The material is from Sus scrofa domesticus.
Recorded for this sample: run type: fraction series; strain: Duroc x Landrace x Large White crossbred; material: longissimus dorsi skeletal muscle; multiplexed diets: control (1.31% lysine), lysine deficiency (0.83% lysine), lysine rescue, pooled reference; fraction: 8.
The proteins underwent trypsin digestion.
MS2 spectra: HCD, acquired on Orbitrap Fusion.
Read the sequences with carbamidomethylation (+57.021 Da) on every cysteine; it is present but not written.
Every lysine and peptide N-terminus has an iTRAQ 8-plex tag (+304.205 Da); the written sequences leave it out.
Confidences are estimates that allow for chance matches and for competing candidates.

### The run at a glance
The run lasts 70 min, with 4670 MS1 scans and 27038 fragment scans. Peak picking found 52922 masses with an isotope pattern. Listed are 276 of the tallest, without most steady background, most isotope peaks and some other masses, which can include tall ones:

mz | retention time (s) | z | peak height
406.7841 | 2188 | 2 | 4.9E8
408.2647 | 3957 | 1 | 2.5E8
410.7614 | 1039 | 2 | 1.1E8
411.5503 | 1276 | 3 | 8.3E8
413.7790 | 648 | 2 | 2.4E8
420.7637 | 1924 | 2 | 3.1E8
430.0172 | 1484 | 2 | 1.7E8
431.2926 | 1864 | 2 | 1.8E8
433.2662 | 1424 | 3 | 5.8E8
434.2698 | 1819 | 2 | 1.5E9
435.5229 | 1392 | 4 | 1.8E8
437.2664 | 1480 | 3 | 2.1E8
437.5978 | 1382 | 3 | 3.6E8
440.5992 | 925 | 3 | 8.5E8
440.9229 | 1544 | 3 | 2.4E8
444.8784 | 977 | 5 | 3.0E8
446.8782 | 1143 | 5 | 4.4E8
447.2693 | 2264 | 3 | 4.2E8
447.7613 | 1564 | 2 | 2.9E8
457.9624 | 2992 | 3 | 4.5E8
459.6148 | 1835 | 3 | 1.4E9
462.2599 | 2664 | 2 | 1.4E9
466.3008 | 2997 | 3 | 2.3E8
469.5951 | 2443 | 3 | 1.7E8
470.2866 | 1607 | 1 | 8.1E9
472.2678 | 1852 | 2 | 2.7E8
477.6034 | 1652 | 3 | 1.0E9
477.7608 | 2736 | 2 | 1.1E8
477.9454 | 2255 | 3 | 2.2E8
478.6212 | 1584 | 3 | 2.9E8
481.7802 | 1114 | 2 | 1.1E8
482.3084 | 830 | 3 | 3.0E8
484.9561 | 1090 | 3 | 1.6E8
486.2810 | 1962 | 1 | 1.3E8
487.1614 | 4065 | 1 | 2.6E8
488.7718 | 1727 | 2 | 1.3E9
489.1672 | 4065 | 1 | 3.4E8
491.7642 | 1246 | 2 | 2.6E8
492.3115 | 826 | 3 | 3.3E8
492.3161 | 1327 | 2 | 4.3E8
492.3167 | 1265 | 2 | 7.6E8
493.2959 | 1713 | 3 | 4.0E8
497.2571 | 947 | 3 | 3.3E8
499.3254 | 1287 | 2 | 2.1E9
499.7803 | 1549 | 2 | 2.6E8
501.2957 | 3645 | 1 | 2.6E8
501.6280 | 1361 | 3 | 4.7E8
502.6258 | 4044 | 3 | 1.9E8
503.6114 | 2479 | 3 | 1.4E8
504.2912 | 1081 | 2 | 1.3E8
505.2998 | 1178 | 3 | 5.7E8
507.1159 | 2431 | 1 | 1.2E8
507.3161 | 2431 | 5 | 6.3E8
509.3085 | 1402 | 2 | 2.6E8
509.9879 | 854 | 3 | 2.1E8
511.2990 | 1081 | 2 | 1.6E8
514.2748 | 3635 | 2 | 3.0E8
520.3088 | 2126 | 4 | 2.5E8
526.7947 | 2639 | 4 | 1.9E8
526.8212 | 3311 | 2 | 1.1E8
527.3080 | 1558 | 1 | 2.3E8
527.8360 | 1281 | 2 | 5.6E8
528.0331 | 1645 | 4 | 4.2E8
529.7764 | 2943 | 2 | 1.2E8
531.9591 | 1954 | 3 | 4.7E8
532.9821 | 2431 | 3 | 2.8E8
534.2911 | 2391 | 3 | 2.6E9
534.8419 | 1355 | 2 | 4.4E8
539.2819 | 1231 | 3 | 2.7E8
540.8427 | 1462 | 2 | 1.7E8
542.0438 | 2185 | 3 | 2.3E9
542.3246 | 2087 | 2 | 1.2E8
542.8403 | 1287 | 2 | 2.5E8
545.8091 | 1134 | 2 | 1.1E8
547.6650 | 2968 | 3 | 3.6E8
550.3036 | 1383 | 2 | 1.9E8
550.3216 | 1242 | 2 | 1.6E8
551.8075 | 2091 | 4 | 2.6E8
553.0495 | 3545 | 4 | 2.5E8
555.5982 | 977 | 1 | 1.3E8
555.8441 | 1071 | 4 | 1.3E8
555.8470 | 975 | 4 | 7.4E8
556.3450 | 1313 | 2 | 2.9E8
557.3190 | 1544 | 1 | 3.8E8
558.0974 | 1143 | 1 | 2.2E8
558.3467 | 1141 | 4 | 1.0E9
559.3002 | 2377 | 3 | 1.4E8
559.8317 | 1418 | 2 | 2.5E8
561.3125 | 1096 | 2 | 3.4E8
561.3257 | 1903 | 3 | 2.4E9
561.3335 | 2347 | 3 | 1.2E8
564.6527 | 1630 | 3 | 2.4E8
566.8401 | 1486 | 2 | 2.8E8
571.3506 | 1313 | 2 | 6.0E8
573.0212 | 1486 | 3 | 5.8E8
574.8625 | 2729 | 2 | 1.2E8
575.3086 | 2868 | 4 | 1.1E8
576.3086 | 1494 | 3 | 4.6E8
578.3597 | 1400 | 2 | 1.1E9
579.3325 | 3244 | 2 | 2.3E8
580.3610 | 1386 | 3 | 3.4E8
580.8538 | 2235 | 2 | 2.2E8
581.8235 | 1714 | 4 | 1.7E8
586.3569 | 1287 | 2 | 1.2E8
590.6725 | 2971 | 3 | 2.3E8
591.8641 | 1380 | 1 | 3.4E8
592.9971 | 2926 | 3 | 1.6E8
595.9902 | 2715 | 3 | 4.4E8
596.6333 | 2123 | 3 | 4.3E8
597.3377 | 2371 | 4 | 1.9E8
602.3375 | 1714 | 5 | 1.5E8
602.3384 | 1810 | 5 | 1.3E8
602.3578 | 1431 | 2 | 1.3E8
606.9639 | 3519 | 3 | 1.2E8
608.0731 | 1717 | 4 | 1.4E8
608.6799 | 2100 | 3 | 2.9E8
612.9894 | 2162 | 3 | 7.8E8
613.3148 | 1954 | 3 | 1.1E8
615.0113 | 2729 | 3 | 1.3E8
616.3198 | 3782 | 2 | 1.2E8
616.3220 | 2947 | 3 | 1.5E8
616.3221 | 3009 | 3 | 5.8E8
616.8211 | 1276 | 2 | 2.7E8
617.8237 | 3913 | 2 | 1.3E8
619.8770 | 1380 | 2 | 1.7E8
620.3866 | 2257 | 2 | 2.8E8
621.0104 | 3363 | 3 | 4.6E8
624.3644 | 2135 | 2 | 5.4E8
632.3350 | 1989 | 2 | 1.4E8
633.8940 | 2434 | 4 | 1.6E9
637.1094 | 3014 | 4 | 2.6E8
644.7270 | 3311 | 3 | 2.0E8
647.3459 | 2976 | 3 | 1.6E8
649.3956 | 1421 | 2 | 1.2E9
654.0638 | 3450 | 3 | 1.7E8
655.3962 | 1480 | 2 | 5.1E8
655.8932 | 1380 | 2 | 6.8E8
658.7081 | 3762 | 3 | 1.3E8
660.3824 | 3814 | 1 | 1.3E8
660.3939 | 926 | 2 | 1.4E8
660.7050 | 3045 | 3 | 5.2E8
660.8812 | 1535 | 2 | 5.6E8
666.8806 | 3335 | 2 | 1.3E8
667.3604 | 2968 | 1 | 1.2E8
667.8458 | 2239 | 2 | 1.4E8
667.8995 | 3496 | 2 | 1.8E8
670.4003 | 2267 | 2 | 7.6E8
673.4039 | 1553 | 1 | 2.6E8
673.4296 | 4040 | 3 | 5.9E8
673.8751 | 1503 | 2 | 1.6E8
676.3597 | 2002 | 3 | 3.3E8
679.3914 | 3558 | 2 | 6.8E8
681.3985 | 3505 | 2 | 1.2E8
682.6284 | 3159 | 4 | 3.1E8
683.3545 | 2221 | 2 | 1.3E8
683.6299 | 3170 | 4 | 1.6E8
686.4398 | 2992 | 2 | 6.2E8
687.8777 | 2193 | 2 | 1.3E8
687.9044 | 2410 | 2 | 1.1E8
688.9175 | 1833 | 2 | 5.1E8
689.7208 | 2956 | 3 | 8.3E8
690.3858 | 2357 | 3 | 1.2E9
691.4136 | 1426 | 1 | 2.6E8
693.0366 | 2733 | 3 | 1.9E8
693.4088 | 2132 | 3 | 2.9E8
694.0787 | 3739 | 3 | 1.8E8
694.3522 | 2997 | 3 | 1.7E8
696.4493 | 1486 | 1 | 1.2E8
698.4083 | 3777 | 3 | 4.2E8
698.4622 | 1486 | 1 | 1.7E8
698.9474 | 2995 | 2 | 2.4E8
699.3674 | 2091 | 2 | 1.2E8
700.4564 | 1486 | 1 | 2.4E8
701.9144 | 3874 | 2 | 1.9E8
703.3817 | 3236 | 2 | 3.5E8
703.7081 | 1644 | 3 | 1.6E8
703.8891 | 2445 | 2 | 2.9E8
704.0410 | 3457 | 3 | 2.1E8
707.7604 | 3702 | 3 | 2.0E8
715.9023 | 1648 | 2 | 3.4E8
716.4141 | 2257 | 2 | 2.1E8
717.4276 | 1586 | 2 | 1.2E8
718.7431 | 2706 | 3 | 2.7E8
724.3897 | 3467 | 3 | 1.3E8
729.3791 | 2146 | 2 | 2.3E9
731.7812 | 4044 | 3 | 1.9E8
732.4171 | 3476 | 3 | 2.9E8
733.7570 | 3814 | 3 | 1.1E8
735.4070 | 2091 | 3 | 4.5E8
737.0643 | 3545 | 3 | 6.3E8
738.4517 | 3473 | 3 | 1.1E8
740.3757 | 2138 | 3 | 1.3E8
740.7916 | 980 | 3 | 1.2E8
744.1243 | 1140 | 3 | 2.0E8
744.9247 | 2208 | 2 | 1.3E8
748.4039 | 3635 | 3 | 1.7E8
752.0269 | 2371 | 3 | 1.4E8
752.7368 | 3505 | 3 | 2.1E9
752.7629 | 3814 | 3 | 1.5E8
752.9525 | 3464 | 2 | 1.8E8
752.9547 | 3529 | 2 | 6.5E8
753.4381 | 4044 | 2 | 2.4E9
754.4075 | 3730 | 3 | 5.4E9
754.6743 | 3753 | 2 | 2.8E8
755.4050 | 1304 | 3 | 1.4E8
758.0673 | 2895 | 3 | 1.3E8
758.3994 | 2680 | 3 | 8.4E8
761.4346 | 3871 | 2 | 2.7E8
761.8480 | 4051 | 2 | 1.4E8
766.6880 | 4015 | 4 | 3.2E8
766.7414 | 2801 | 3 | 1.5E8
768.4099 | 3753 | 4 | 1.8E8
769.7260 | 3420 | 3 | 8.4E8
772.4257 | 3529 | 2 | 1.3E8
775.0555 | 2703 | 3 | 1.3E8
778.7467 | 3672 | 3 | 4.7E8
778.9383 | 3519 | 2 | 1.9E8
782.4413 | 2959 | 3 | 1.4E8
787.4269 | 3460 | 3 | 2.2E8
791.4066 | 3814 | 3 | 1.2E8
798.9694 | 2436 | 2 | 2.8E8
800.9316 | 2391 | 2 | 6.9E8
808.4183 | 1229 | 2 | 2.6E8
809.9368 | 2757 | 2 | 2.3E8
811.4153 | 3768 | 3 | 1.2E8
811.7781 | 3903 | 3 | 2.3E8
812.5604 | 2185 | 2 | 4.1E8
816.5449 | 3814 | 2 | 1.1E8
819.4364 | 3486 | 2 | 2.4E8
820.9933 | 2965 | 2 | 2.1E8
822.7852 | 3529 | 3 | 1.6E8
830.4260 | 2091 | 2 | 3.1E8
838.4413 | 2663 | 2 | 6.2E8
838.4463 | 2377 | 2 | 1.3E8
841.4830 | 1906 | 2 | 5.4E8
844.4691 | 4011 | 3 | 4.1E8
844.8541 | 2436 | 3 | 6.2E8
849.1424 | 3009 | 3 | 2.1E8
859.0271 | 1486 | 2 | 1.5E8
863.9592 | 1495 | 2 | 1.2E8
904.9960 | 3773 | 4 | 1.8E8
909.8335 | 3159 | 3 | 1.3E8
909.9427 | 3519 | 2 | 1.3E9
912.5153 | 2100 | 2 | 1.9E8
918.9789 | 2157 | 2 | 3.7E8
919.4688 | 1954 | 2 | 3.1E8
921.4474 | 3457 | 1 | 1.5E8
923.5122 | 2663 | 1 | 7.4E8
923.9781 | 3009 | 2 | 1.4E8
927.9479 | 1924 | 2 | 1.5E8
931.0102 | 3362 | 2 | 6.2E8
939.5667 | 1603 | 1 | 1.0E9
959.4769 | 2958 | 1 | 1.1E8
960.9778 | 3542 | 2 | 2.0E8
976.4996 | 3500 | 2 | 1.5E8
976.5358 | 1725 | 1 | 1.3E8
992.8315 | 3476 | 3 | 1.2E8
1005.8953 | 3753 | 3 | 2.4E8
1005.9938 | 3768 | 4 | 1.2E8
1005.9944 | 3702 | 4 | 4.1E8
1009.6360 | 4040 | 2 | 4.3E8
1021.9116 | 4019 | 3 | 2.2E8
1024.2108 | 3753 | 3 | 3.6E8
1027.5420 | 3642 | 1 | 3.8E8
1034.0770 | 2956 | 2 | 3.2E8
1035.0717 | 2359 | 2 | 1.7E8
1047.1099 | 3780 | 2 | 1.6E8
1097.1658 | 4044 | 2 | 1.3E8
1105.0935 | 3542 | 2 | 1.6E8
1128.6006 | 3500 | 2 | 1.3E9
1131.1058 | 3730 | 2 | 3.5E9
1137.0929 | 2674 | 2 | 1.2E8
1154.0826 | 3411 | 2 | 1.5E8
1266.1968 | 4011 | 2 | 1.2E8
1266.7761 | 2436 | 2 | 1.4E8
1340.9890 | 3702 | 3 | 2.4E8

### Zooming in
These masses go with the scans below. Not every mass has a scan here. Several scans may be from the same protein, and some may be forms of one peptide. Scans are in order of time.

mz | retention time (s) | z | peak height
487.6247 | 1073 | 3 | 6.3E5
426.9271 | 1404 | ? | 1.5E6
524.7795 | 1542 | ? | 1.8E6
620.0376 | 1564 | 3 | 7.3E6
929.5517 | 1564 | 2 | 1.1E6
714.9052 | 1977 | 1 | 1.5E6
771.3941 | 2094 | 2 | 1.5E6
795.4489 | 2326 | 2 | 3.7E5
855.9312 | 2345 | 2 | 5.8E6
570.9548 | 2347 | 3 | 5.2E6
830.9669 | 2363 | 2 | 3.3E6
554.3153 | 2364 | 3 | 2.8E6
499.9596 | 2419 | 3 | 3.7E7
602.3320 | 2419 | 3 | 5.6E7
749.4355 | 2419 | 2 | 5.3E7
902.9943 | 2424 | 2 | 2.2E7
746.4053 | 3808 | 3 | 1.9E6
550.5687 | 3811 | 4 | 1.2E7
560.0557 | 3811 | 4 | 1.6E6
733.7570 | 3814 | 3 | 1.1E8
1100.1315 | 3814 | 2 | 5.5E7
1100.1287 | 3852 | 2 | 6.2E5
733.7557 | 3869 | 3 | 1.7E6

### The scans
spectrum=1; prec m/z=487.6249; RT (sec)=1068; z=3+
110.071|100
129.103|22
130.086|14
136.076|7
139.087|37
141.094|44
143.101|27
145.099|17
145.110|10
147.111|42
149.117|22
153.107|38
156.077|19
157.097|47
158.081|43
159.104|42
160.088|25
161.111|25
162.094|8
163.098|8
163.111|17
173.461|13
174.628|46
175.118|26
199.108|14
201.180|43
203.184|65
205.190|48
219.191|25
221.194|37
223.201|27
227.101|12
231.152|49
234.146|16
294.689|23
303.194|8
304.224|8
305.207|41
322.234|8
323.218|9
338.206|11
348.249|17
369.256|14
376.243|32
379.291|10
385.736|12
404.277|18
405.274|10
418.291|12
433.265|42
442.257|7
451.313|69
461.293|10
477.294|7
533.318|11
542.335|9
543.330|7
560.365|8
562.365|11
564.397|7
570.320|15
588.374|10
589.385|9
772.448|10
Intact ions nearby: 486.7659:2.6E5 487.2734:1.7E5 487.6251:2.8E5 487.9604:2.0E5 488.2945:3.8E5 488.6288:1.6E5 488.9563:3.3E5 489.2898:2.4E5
Assigned peaks: y1 451.313; y2 564.397; b1 433.265; b2 570.320; a1 405.274; a2 542.335; imm. H 110.071
Top candidate: QHPETLK
Estimated confidence: long shot, 30%
Next best: something unlisted - likely, 70%

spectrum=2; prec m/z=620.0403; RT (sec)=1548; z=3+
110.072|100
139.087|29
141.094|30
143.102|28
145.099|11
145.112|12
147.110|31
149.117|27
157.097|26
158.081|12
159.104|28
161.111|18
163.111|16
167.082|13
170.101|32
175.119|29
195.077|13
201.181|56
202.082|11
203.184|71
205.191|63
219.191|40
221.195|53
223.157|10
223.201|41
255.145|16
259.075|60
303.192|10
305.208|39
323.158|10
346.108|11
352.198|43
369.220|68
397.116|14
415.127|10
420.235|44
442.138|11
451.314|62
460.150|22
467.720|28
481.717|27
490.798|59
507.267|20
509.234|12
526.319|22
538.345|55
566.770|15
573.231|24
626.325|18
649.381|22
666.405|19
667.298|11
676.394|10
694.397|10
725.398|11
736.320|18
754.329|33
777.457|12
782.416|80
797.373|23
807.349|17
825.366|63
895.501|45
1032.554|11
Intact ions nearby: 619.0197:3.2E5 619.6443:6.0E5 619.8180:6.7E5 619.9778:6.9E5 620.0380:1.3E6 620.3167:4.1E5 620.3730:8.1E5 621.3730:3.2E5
Assigned peaks: y1 451.314; y3 694.397; b4(2+) 490.798; b5(2+) 526.319; y3-H2O 676.394; y7-H2O 1032.554
Top candidate: KAGDALNEK
Estimated confidence: very likely, 90%
Next best: none close
Likely interfering peptide: DSCSAHLGVQEPPR (3+, m/z 619.64): y1 175.119; y5 626.325; b3 667.298; y6 725.398; y7 782.416; b5 825.366; y8 895.501

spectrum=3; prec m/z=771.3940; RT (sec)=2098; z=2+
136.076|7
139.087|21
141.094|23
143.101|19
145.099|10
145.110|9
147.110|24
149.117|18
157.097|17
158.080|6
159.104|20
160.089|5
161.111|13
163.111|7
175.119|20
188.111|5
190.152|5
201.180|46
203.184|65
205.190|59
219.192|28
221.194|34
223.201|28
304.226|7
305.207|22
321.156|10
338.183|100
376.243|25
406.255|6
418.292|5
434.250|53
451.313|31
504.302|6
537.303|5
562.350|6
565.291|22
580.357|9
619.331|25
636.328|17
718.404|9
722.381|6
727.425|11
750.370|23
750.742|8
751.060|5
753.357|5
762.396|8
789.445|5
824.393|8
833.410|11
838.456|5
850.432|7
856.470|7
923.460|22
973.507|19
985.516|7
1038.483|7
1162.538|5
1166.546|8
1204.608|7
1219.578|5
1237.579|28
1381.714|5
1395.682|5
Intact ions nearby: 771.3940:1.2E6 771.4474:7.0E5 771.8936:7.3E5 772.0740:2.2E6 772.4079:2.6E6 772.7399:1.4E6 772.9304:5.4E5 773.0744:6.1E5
Assigned peaks: y1 175.119; y2 338.183; y6 753.357; y7 824.393; y8 923.460; y9 1038.483; y10 1166.546; b1 376.243; b2 504.302; b3 619.331; b4 718.404; b5 789.445; b9 1204.608; y2-NH3 321.156; b7-NH3 973.507; precursor-H2O(2+) 762.396; imm. Y 136.076
Top candidate: AQDVASNVN(+0.98)YR
Estimated confidence: very likely, 95%
Next best: none close

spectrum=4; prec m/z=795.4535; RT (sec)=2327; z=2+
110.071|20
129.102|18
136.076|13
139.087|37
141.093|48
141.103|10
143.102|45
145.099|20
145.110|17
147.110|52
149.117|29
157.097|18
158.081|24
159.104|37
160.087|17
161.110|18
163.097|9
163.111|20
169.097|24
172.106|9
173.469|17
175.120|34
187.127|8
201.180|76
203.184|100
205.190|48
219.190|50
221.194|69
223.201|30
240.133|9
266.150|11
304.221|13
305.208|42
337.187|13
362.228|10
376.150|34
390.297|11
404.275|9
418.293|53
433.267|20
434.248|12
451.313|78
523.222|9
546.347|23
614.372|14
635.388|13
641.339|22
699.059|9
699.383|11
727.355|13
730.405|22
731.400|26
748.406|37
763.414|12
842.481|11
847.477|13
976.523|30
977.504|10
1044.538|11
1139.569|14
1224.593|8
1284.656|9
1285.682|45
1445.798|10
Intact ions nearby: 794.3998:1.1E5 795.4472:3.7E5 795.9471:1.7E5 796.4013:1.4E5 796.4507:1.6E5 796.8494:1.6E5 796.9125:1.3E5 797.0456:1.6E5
Assigned peaks: y1 451.313; y2 614.372; y4 842.481; y6 1044.538; b1 418.293; b2 546.347; b4 748.406; b5 847.477; b6 976.523; b7 1139.569; b4-H2O 730.405; a1 390.297; imm. Y 136.076; intact tag 305.208
Top candidate: LQSDVEYK
Estimated confidence: near certain, 99%
Next best: none close

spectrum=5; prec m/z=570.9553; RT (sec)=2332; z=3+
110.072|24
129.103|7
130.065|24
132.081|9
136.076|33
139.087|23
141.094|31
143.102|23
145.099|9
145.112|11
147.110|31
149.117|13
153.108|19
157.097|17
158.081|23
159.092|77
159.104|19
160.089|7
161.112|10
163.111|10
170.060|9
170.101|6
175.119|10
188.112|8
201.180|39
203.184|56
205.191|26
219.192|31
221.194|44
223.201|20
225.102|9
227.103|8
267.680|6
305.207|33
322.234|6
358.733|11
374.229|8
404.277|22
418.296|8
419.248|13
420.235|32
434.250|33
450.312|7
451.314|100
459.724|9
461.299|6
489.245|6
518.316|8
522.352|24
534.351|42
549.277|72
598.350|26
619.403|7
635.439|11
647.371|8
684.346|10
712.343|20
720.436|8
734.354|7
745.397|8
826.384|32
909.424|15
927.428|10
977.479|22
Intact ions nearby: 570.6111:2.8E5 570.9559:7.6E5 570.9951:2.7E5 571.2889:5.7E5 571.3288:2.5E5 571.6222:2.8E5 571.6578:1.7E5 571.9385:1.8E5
Assigned peaks: y1 451.314; y2 598.350; b1 434.250; b2 549.277; b3 712.343; b4 826.384; b5 927.428; y2-CH4SO 534.351; b5-H2O 909.424; a3 684.346; imm. Y 136.076; imm. W 159.092; intact tag 305.207
Top candidate: EDYNTWM(+15.99)K
Estimated confidence: near certain, 99%
Next best: none close

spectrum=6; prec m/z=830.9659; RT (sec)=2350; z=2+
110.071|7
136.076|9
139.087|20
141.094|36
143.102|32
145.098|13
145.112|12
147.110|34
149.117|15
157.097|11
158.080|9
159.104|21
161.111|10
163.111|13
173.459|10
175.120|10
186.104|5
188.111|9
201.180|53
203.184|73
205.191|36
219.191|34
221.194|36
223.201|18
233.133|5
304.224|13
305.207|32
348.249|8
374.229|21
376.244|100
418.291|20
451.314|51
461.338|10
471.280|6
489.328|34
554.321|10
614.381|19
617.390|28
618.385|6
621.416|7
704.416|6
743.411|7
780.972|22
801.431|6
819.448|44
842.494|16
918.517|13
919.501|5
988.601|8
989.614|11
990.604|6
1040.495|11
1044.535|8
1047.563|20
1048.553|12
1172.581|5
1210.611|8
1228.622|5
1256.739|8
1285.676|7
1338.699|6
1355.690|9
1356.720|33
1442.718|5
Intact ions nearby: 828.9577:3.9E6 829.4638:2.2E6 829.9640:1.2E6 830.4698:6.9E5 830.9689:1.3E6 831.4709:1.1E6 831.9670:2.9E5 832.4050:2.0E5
Relative to scan 4, this peptide measures about 71.02 Da heavier. Shared peaks include that scan's y1, y2, y4 and y6. Shifted by that mass: scan 4's b1 to 489.328 (b2 here), b4 to 819.448 (b5 here), b5 to 918.517 (b6 here), b6 to 1047.563 (b7 here), b7 to 1210.611 (b8 here).
Assigned peaks: y1 451.314; y2 614.381; y3 743.411; y4 842.494; y6 1044.535; y7 1172.581; y8 1285.676; b1 376.244; b2 489.328; b3 617.390; b4 704.416; b5 819.448; b6 918.517; b7 1047.563; b8 1210.611; b5-H2O 801.431; a1 348.249; a2 461.338; imm. Y 136.076; intact tag 305.207
Top candidate: ALQSDVEYK
Estimated confidence: near certain, 99%
Next best: none close

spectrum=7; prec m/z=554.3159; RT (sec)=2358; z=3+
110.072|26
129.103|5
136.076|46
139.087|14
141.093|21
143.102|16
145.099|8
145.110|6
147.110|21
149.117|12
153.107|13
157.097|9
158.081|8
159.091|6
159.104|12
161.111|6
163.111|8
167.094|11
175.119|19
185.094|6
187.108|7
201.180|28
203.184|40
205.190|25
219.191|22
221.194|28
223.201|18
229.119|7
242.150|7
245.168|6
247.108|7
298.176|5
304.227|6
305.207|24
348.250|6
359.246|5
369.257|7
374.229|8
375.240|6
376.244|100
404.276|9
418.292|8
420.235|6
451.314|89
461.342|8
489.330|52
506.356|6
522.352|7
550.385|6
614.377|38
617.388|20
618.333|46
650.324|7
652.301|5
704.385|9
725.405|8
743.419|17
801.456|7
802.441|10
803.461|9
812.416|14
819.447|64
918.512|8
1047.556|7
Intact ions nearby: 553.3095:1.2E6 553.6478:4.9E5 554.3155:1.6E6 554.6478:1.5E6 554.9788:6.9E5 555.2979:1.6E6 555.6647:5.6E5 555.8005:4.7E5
The same neutral mass as scan 6, at another charge and at about the same time. Shared peaks include that scan's b2, b3, b5, b6, b7, y1, y2 and y3.
Assigned peaks: y1 451.314; y2 614.377; y3 743.419; b1 376.244; b2 489.330; b3 617.388; b5 819.447; b6 918.512; b7 1047.556; y3-H2O 725.405; a1 348.250; int VE 229.119; int LQ 242.150; imm. Y 136.076
Top candidate: ALQSDVEYK
Estimated confidence: near certain, 99%
Next best: none close

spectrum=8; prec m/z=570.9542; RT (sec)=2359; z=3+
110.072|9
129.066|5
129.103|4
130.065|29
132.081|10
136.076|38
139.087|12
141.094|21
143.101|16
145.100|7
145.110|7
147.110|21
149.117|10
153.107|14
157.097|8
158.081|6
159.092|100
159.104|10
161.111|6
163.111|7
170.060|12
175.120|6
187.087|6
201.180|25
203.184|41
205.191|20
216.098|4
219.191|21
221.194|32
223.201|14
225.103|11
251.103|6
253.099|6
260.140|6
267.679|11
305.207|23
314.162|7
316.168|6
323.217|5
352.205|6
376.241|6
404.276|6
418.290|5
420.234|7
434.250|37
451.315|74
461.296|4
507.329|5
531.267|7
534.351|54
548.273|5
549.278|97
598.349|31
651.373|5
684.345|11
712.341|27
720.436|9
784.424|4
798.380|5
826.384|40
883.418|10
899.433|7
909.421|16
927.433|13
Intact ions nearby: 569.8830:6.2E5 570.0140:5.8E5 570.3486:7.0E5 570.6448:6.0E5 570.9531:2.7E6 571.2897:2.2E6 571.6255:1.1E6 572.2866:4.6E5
The same precursor as scan 5 and at about the same time. Shared peaks include scan 5's b1, b2, b3, b4, b5, y1 and y2.
Assigned peaks: y1 451.315; y2 598.349; y3 784.424; b1 434.250; b2 549.278; b3 712.341; b4 826.384; b5 927.433; y2-CH4SO 534.351; b2-H2O 531.267; b5-H2O 909.421; a3 684.345; a5 899.433; int NT 216.098; imm. Y 136.076; imm. W 159.092
Top candidate: EDYNTWM(+15.99)K
Estimated confidence: near certain, 99%
Next best: none close

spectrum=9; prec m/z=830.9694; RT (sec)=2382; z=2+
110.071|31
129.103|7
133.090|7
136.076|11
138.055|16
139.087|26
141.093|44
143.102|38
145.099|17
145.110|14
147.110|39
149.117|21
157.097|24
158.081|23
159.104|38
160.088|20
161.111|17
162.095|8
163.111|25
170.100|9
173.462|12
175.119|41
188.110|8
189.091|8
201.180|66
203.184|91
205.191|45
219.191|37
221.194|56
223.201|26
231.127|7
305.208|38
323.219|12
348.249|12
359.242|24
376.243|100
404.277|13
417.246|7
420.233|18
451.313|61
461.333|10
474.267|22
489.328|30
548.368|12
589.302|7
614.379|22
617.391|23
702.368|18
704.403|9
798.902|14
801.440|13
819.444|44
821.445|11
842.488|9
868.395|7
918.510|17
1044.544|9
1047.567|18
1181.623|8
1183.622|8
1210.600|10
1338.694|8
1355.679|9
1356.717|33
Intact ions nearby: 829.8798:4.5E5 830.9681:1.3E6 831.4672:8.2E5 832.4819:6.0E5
Same neutral mass as scan 7, in a different charge state and at about the same time. The peaks in common include scan 7's b1, b2, b3, b5, b6, b7, y1 and y2.
Assigned peaks: y1 451.313; y2 614.379; y4 842.488; y6 1044.544; b1 376.243; b2 489.328; b3 617.391; b5 819.444; b6 918.510; b7 1047.567; b8 1210.600; b5-H2O 801.440; a1 348.249; a2 461.333; imm. Y 136.076; intact tag 305.208
Top candidate: ALQSDVEYK
Estimated confidence: near certain, 99%
Next best: none close

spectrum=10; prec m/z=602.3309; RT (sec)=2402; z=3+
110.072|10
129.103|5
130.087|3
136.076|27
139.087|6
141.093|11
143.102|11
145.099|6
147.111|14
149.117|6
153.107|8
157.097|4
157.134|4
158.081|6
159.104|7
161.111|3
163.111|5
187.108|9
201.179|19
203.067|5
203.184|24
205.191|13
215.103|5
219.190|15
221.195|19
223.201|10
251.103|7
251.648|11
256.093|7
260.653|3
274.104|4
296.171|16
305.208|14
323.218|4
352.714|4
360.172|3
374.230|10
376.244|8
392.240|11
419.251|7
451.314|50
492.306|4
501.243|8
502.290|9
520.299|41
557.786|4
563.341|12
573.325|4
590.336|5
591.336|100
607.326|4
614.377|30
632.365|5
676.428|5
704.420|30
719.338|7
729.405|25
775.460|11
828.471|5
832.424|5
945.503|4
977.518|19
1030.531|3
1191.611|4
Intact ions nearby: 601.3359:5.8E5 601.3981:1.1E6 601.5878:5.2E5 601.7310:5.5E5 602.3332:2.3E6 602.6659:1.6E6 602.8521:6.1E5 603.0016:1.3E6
Assigned peaks: y1 451.314; y2 614.377; y3 729.405; y4 828.471; y6 1030.531; b1 392.240; b2 520.299; b3 591.336; b4 704.420; b5 775.460; b7 977.518; b9 1191.611; b2-H2O 502.290; b3-H2O 573.325; a2 492.306; a3 563.341; a4 676.428; int DV-CO 187.108; int SD 203.067; int DV 215.103; int ASD-H2O 256.093; int ASD 274.104; imm. Y 136.076
Top candidate: SQAIASDVDYK
Estimated confidence: near certain, 99%
Next best: none close

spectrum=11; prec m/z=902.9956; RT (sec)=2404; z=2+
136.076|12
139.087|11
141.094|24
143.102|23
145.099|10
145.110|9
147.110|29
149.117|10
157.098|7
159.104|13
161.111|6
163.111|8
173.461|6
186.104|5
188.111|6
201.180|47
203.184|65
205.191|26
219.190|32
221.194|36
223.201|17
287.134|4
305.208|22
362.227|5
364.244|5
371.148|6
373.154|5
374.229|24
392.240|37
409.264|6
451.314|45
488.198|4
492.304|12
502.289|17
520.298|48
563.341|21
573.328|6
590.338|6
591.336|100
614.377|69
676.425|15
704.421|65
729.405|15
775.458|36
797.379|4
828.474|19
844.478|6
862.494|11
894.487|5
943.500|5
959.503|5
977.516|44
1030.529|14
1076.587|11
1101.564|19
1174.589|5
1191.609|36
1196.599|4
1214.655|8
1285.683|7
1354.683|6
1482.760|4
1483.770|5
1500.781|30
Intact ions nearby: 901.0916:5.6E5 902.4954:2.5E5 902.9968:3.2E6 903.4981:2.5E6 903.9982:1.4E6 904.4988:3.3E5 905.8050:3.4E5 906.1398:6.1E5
Same neutral mass as scan 10, in a different charge state and at about the same time. Shared peaks include that scan's b5, b7, b9, y1, y2, y3, y4 and y6.
Assigned peaks: y1 451.314; y2 614.377; y3 729.405; y4 828.474; y5 943.500; y6 1030.529; y7 1101.564; y8 1214.655; y9 1285.683; b1 392.240; b2 520.298; b3 591.336; b4 704.421; b5 775.458; b6 862.494; b7 977.516; b8 1076.587; b9 1191.609; b10 1354.683; b2-H2O 502.289; b3-H2O 573.328; b6-H2O 844.478; b7-H2O 959.503; b9-NH3 1174.589; a1 364.244; a2 492.304; a3 563.341; a4 676.425; precursor-NH3(2+) 894.487; imm. Y 136.076
Top candidate: SQAIASDVDYK
Estimated confidence: near certain, 99%
Next best: none close

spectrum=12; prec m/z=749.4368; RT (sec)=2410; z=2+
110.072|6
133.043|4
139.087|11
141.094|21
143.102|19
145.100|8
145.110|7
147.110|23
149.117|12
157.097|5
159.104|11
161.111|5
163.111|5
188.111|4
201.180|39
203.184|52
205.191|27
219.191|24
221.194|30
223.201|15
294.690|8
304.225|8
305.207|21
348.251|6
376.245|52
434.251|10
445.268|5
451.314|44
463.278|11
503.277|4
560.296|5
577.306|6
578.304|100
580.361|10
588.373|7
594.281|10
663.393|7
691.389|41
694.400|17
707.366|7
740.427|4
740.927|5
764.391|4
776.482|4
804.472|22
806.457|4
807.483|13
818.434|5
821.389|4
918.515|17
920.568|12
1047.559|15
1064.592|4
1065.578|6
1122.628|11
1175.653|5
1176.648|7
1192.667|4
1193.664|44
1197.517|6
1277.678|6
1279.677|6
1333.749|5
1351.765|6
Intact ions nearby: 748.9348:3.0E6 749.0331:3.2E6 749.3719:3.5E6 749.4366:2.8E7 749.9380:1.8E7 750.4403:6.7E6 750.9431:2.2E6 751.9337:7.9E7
Assigned peaks: y1 451.314; y2 580.361; y3 694.400; y4 807.483; y5 920.568; y7 1122.628; b1 376.245; b2 463.278; b3 578.304; b4 691.389; b5 804.472; b6 918.515; b7 1047.559; b2-H2O 445.268; b3-H2O 560.296; a1 348.251; a4 663.393; a5 776.482; precursor-H2O(2+) 740.427; precursor-NH3(2+) 740.927
Top candidate: ASDILNEK
Estimated confidence: near certain, 99%
Next best: none close

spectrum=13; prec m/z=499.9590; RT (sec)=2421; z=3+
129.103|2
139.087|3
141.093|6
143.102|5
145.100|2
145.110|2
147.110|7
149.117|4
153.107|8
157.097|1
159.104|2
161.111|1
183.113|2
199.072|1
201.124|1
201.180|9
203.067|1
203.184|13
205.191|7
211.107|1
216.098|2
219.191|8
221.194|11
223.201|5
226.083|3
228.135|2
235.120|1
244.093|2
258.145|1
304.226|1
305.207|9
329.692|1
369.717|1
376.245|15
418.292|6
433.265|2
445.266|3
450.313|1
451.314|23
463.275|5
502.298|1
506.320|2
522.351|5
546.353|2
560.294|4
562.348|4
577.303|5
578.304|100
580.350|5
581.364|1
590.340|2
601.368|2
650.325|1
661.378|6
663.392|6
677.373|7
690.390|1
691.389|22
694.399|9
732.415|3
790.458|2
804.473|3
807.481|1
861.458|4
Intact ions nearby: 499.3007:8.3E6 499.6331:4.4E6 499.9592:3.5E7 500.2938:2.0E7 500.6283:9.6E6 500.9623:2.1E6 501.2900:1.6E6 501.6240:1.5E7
The same neutral mass as scan 12, at another charge and at about the same time. The peaks in common include that scan's b2, b3, b4, b5, y1, y2, y3 and y4.
Assigned peaks: y1 451.314; y2 580.350; y3 694.399; y4 807.481; b1 376.245; b2 463.275; b3 578.304; b4 691.389; b5 804.473; y2-H2O 562.348; y3-NH3 677.373; y4-NH3 790.458; b2-H2O 445.266; b3-H2O 560.294; a4 663.392; int NE-CO 216.098; int NE-H2O 226.083; int LN 228.135; int NE 244.093; intact tag 305.207
Top candidate: ASDILNEK
Estimated confidence: near certain, 99%
Next best: none close

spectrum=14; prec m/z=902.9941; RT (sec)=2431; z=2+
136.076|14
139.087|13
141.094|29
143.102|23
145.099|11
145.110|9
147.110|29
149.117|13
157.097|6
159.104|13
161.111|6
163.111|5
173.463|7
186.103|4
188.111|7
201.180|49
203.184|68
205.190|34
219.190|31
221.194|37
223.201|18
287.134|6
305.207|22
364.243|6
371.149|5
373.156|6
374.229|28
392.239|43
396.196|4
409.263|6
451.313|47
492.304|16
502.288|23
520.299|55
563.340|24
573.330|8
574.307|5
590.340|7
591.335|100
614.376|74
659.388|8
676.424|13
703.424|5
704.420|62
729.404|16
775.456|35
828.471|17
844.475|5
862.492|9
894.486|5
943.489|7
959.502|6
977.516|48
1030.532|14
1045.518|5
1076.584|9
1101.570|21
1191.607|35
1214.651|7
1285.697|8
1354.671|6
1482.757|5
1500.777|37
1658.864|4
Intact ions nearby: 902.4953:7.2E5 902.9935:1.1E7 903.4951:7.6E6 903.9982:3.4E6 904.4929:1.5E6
Same neutral mass as scan 10, in a different charge state and at about the same time. Recurring here: scan 10's b5, b7, b9, y1, y2, y3, y4 and y6.
Assigned peaks: y1 451.313; y2 614.376; y3 729.404; y4 828.471; y5 943.489; y6 1030.532; y7 1101.570; y8 1214.651; y9 1285.697; b1 392.239; b2 520.299; b3 591.335; b4 704.420; b5 775.456; b6 862.492; b7 977.516; b8 1076.584; b9 1191.607; b10 1354.671; b2-H2O 502.288; b3-H2O 573.330; b3-NH3 574.307; b6-H2O 844.475; b7-H2O 959.502; a1 364.243; a2 492.304; a3 563.340; a4 676.424; precursor-NH3(2+) 894.486; imm. Y 136.076
Top candidate: SQAIASDVDYK
Estimated confidence: near certain, 99%
Next best: none close

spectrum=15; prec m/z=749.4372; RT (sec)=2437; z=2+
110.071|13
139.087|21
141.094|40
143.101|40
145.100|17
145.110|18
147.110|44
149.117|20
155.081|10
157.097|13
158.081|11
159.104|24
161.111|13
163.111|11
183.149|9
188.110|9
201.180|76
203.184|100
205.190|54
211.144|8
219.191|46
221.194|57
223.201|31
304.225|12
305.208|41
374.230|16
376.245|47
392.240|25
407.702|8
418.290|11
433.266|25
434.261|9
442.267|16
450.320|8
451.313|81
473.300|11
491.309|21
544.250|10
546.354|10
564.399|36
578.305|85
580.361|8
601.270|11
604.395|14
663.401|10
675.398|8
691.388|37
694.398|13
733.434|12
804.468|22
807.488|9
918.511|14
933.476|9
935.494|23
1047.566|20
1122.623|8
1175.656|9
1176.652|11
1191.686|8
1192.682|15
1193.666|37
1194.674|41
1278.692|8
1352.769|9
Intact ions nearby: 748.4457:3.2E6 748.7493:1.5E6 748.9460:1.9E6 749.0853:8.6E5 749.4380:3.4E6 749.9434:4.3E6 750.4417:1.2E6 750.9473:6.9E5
The same precursor as scan 12 and at about the same time. Recurring here: that scan's b5, b6, b7, y1, y2, y3, y4 and y7.
Assigned peaks: y1 451.313; y2 580.361; y3 694.398; y4 807.488; y7 1122.623; b1 376.245; b3 578.305; b4 691.388; b5 804.468; b6 918.511; b7 1047.566
Top candidate: ASDILNEK
Estimated confidence: near certain, 99%
Next best: none close

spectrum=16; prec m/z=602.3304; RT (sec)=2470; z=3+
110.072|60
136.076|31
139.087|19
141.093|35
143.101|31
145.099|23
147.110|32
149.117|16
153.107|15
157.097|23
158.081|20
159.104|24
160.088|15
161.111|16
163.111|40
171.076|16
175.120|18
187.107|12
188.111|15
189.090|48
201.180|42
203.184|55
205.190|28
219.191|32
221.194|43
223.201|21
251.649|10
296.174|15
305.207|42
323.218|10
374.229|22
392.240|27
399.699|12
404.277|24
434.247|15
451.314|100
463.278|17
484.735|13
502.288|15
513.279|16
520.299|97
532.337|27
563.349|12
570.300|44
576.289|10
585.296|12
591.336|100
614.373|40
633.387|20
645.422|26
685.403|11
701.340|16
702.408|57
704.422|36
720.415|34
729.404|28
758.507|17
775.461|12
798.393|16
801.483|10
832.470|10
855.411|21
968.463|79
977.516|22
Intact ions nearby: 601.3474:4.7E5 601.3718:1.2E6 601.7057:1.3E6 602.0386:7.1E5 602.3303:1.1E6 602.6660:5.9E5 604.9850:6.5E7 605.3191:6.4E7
Same precursor as scan 10. The peaks in common include scan 10's b2, b3, b4, b5, b7, y1, y2 and y3.
Assigned peaks: y1 451.314; y2 614.373; y3 729.404; b1 392.240; b2 520.299; b3 591.336; b4 704.422; b5 775.461; b7 977.516; b2-H2O 502.288; a3 563.349; imm. Y 136.076
Top candidate: SQAIASDVDYK
Estimated confidence: near certain, 99%
Next best: none close

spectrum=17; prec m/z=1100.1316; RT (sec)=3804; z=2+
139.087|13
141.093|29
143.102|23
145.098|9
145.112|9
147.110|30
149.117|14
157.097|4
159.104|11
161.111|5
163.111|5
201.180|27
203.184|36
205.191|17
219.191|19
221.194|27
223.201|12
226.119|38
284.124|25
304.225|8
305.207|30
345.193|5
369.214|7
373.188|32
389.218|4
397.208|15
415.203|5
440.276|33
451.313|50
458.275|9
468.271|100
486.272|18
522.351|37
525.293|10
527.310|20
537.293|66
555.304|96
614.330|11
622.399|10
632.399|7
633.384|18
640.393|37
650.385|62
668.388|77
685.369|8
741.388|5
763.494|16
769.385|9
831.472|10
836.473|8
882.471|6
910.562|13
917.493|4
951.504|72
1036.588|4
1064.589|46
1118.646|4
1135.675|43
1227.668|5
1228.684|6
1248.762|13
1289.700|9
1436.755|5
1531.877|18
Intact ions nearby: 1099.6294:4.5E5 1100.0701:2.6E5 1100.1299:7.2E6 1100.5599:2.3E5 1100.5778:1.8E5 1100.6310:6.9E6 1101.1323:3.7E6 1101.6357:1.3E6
Assigned peaks: y1 451.313; y2 522.351; y4 763.494; y5 910.562; y7 1135.675; y8 1248.762; y11 1531.877; b1 468.271; b2 555.304; b3 668.388; b5 836.473; b6 951.504; b7 1064.589; b9 1289.700; b10 1436.755; y3-H2O 632.399; y3-NH3 633.384; y7-NH3 1118.646; b2-H2O 537.293; b3-H2O 650.385; a1 440.276; a2 527.310; a3 640.393; a7 1036.588; int PQ 226.119; int PAD 284.124; int SLPA 369.214; int PQF 373.188; int QFI 389.218; int LPAD 397.208; int LPQF 486.272; int PQFIQ 614.330
Top candidate: YSLPADLPQFIQAK
Estimated confidence: near certain, 99%
Next best: none close

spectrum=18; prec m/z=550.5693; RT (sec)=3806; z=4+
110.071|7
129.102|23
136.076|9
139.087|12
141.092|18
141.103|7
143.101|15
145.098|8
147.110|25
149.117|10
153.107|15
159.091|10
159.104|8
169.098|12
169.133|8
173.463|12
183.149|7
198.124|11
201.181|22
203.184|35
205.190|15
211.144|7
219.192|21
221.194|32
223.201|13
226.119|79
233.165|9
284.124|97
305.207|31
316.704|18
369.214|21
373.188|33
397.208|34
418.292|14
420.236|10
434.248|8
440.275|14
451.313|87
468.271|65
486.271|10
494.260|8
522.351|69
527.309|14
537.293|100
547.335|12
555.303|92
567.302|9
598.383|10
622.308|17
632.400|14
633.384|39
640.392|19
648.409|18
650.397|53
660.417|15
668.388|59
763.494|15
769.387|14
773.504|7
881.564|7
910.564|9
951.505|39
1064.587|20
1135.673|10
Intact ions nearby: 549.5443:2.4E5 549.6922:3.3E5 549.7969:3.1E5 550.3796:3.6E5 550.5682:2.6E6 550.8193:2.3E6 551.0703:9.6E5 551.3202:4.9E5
The same neutral mass as scan 17, in a different charge state and at about the same time. Shared peaks include scan 17's b3, b6, b7, y1, y2, y4, y5 and y7.
Assigned peaks: y1 451.313; y2 522.351; y4 763.494; y5 910.564; y7 1135.673; b1 468.271; b2 555.303; b3 668.388; b6 951.505; b7 1064.587; y3-H2O 632.400; y3-NH3 633.384; b2-H2O 537.293; a1 440.275; a2 527.309; a3 640.392; int PA-CO 141.103; int PA 169.098; int LP-CO 183.149; int PQ-CO 198.124; int LP 211.144; int PQ 226.119; int PAD 284.124; int SLPA 369.214; int PQF 373.188; int LPAD 397.208; int LPQF 486.271; int PADLP 494.260; imm. Y 136.076
Top candidate: YSLPADLPQFIQAK
Estimated confidence: near certain, 99%
Next best: none close

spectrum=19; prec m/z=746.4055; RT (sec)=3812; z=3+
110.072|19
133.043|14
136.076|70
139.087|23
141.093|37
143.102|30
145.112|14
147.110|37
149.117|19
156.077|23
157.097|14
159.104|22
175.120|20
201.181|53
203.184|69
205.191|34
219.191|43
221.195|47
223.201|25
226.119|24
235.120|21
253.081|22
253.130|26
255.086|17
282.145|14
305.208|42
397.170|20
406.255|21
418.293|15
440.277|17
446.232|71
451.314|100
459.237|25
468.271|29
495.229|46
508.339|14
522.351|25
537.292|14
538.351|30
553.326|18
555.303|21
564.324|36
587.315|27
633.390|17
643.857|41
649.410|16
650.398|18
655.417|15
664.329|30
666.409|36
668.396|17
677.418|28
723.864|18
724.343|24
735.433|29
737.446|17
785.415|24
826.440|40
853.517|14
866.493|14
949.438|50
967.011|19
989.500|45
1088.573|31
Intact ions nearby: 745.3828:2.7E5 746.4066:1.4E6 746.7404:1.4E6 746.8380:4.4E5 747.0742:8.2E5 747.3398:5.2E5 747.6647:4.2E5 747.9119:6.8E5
Assigned peaks: no ion series assigned
Top candidate: no peptide assigned

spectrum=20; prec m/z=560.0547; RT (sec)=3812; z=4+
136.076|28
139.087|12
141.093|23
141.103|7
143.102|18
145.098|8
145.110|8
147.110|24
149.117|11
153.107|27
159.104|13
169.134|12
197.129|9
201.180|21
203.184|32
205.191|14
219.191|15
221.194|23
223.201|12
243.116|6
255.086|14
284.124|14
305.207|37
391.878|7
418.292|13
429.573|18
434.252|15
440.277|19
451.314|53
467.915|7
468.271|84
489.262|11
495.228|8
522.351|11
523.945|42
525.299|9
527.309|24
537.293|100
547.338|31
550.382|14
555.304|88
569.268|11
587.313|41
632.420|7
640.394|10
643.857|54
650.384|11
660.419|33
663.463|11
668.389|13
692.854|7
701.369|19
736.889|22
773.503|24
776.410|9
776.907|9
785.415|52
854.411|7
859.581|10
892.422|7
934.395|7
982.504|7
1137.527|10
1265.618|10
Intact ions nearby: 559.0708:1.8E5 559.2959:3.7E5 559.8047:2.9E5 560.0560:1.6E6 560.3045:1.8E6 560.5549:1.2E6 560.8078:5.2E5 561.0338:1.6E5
Assigned peaks: no ion series assigned
Top candidate: no peptide assigned

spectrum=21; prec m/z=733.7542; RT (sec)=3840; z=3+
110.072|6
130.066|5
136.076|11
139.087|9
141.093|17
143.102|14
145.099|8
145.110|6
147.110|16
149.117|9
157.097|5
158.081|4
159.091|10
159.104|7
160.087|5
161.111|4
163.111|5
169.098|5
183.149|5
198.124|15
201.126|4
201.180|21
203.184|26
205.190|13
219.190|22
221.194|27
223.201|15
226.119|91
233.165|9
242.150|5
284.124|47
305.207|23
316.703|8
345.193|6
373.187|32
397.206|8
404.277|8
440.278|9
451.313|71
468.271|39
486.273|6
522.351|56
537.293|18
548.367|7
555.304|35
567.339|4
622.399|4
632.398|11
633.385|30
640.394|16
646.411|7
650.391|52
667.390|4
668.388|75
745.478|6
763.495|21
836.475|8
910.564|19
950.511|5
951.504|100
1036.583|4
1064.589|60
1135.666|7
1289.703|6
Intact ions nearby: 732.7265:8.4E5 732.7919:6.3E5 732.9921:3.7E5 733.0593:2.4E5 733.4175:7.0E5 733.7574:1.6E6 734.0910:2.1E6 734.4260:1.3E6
The same neutral mass as scan 18, at another charge. The peaks in common include scan 18's b3, b6, b7, y1, y2, y4, y5 and y7.
Assigned peaks: y1 451.313; y2 522.351; y4 763.495; y5 910.564; y7 1135.666; b1 468.271; b2 555.304; b3 668.388; b5 836.475; b6 951.504; b7 1064.589; b9 1289.703; y3-H2O 632.398; y3-NH3 633.385; y4-H2O 745.478; b2-H2O 537.293; a1 440.278; a3 640.394; int PA 169.098; int PQ-CO 198.124; int PQ 226.119; int IQ 242.150; int PAD 284.124; int PQF 373.187; int LPAD 397.206; imm. Y 136.076
Top candidate: YSLPADLPQFIQAK
Estimated confidence: near certain, 99%
Next best: none close

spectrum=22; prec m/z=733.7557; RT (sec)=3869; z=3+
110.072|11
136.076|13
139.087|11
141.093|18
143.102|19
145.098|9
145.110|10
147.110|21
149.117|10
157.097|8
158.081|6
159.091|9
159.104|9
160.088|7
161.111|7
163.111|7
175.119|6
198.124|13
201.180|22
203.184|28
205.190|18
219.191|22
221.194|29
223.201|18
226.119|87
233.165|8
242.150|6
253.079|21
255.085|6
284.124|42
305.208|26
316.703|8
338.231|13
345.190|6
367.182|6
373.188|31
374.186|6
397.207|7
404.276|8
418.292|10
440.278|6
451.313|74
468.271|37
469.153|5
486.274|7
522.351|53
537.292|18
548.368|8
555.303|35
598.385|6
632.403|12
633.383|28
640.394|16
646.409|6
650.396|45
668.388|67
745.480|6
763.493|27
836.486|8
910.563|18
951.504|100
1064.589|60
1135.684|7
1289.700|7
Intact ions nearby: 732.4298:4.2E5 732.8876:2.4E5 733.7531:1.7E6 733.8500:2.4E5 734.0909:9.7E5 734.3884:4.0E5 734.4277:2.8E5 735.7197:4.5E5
The same neutral mass as scan 18, in a different charge state. Recurring here: that scan's b3, b6, b7, y1, y2, y4, y5 and y7.
Assigned peaks: y1 451.313; y2 522.351; y4 763.493; y5 910.563; y7 1135.684; b1 468.271; b2 555.303; b3 668.388; b5 836.486; b6 951.504; b7 1064.589; b9 1289.700; y3-H2O 632.403; y3-NH3 633.383; y4-H2O 745.480; b2-H2O 537.292; a1 440.278; a3 640.394; int PQ-CO 198.124; int PQ 226.119; int IQ 242.150; int PAD 284.124; int PQF 373.188; int LPAD 397.207; imm. Y 136.076
Top candidate: YSLPADLPQFIQAK
Estimated confidence: near certain, 99%
Next best: none close

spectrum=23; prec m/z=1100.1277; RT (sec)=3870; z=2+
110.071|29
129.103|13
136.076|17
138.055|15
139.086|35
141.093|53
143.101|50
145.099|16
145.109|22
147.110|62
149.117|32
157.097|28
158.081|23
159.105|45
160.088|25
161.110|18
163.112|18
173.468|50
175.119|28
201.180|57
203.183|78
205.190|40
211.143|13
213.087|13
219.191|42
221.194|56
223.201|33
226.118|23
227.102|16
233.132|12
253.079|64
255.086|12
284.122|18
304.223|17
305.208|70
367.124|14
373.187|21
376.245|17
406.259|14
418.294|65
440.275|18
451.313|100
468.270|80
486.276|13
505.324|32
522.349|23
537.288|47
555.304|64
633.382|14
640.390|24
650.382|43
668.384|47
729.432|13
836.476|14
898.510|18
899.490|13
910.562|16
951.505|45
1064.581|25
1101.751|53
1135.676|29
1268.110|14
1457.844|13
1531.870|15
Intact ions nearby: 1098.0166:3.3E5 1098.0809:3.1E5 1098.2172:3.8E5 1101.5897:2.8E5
Same neutral mass as scan 21, at another charge. Recurring here: scan 21's b3, b5, b6, b7, y1, y2, y5 and y7.
Assigned peaks: y1 451.313; y2 522.349; y5 910.562; y7 1135.676; y11 1531.870; b1 468.270; b2 555.304; b3 668.384; b5 836.476; b6 951.505; b7 1064.581; y2-NH3 505.324; y3-NH3 633.382; b2-H2O 537.288; b3-H2O 650.382; a1 440.275; a3 640.390; int PAD 284.122; imm. Y 136.076; intact tag 305.208
Top candidate: YSLPADLPQFIQAK
Estimated confidence: near certain, 99%
Next best: none close

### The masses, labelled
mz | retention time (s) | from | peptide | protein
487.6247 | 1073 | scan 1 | QHPETLK (only a guess) | SH3 domain-containing protein (A0A8D1MNM1), if the peptide is right
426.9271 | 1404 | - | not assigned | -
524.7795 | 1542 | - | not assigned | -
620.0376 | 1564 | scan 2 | KAGDALNEK | SH3 domain-containing protein (A0A8D1MNM1)
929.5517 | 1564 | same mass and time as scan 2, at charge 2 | KAGDALNEK | SH3 domain-containing protein (A0A8D1MNM1)
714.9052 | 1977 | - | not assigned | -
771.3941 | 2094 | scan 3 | AQDVASNVN(+0.98)YR | SH3 domain-containing protein (A0A8D1MNM1)
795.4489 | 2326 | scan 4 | LQSDVEYK | SH3 domain-containing protein (A0A8D1MNM1)
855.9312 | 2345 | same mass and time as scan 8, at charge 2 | EDYNTWM(+15.99)K | SH3 domain-containing protein (A0A8D1MNM1)
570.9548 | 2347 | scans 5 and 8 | EDYNTWM(+15.99)K | SH3 domain-containing protein (A0A8D1MNM1)
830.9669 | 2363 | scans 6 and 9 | ALQSDVEYK | SH3 domain-containing protein (A0A8D1MNM1)
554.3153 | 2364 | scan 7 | ALQSDVEYK | SH3 domain-containing protein (A0A8D1MNM1)
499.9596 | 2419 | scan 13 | ASDILNEK | SH3 domain-containing protein (A0A8D1MNM1)
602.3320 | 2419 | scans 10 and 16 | SQAIASDVDYK | SH3 domain-containing protein (A0A8D1MNM1)
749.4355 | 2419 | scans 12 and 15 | ASDILNEK | SH3 domain-containing protein (A0A8D1MNM1)
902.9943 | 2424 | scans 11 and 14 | SQAIASDVDYK | SH3 domain-containing protein (A0A8D1MNM1)
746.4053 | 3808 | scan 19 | not assigned | -
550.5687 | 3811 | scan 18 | YSLPADLPQFIQAK | SH3 domain-containing protein (A0A8D1MNM1)
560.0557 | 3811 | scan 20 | not assigned | -
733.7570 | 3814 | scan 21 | YSLPADLPQFIQAK | SH3 domain-containing protein (A0A8D1MNM1)
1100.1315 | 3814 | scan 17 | YSLPADLPQFIQAK | SH3 domain-containing protein (A0A8D1MNM1)
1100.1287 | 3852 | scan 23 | YSLPADLPQFIQAK | SH3 domain-containing protein (A0A8D1MNM1)
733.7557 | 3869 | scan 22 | YSLPADLPQFIQAK | SH3 domain-containing protein (A0A8D1MNM1)

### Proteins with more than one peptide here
- Scans 2, 3, 4, 5, 6, 7, 8, 9, 10, 11, 12, 13, 14, 15, 16, 17, 18, 21, 22 and 23: 8 peptides of SH3 domain-containing protein (A0A8D1MNM1). These scans cover residues 903-913, 936-944, 970-977, 1023-1036, 1147-1157, 1189-1196 and 1213-1221 of its 6666 residues. Scan 1 may belong here too.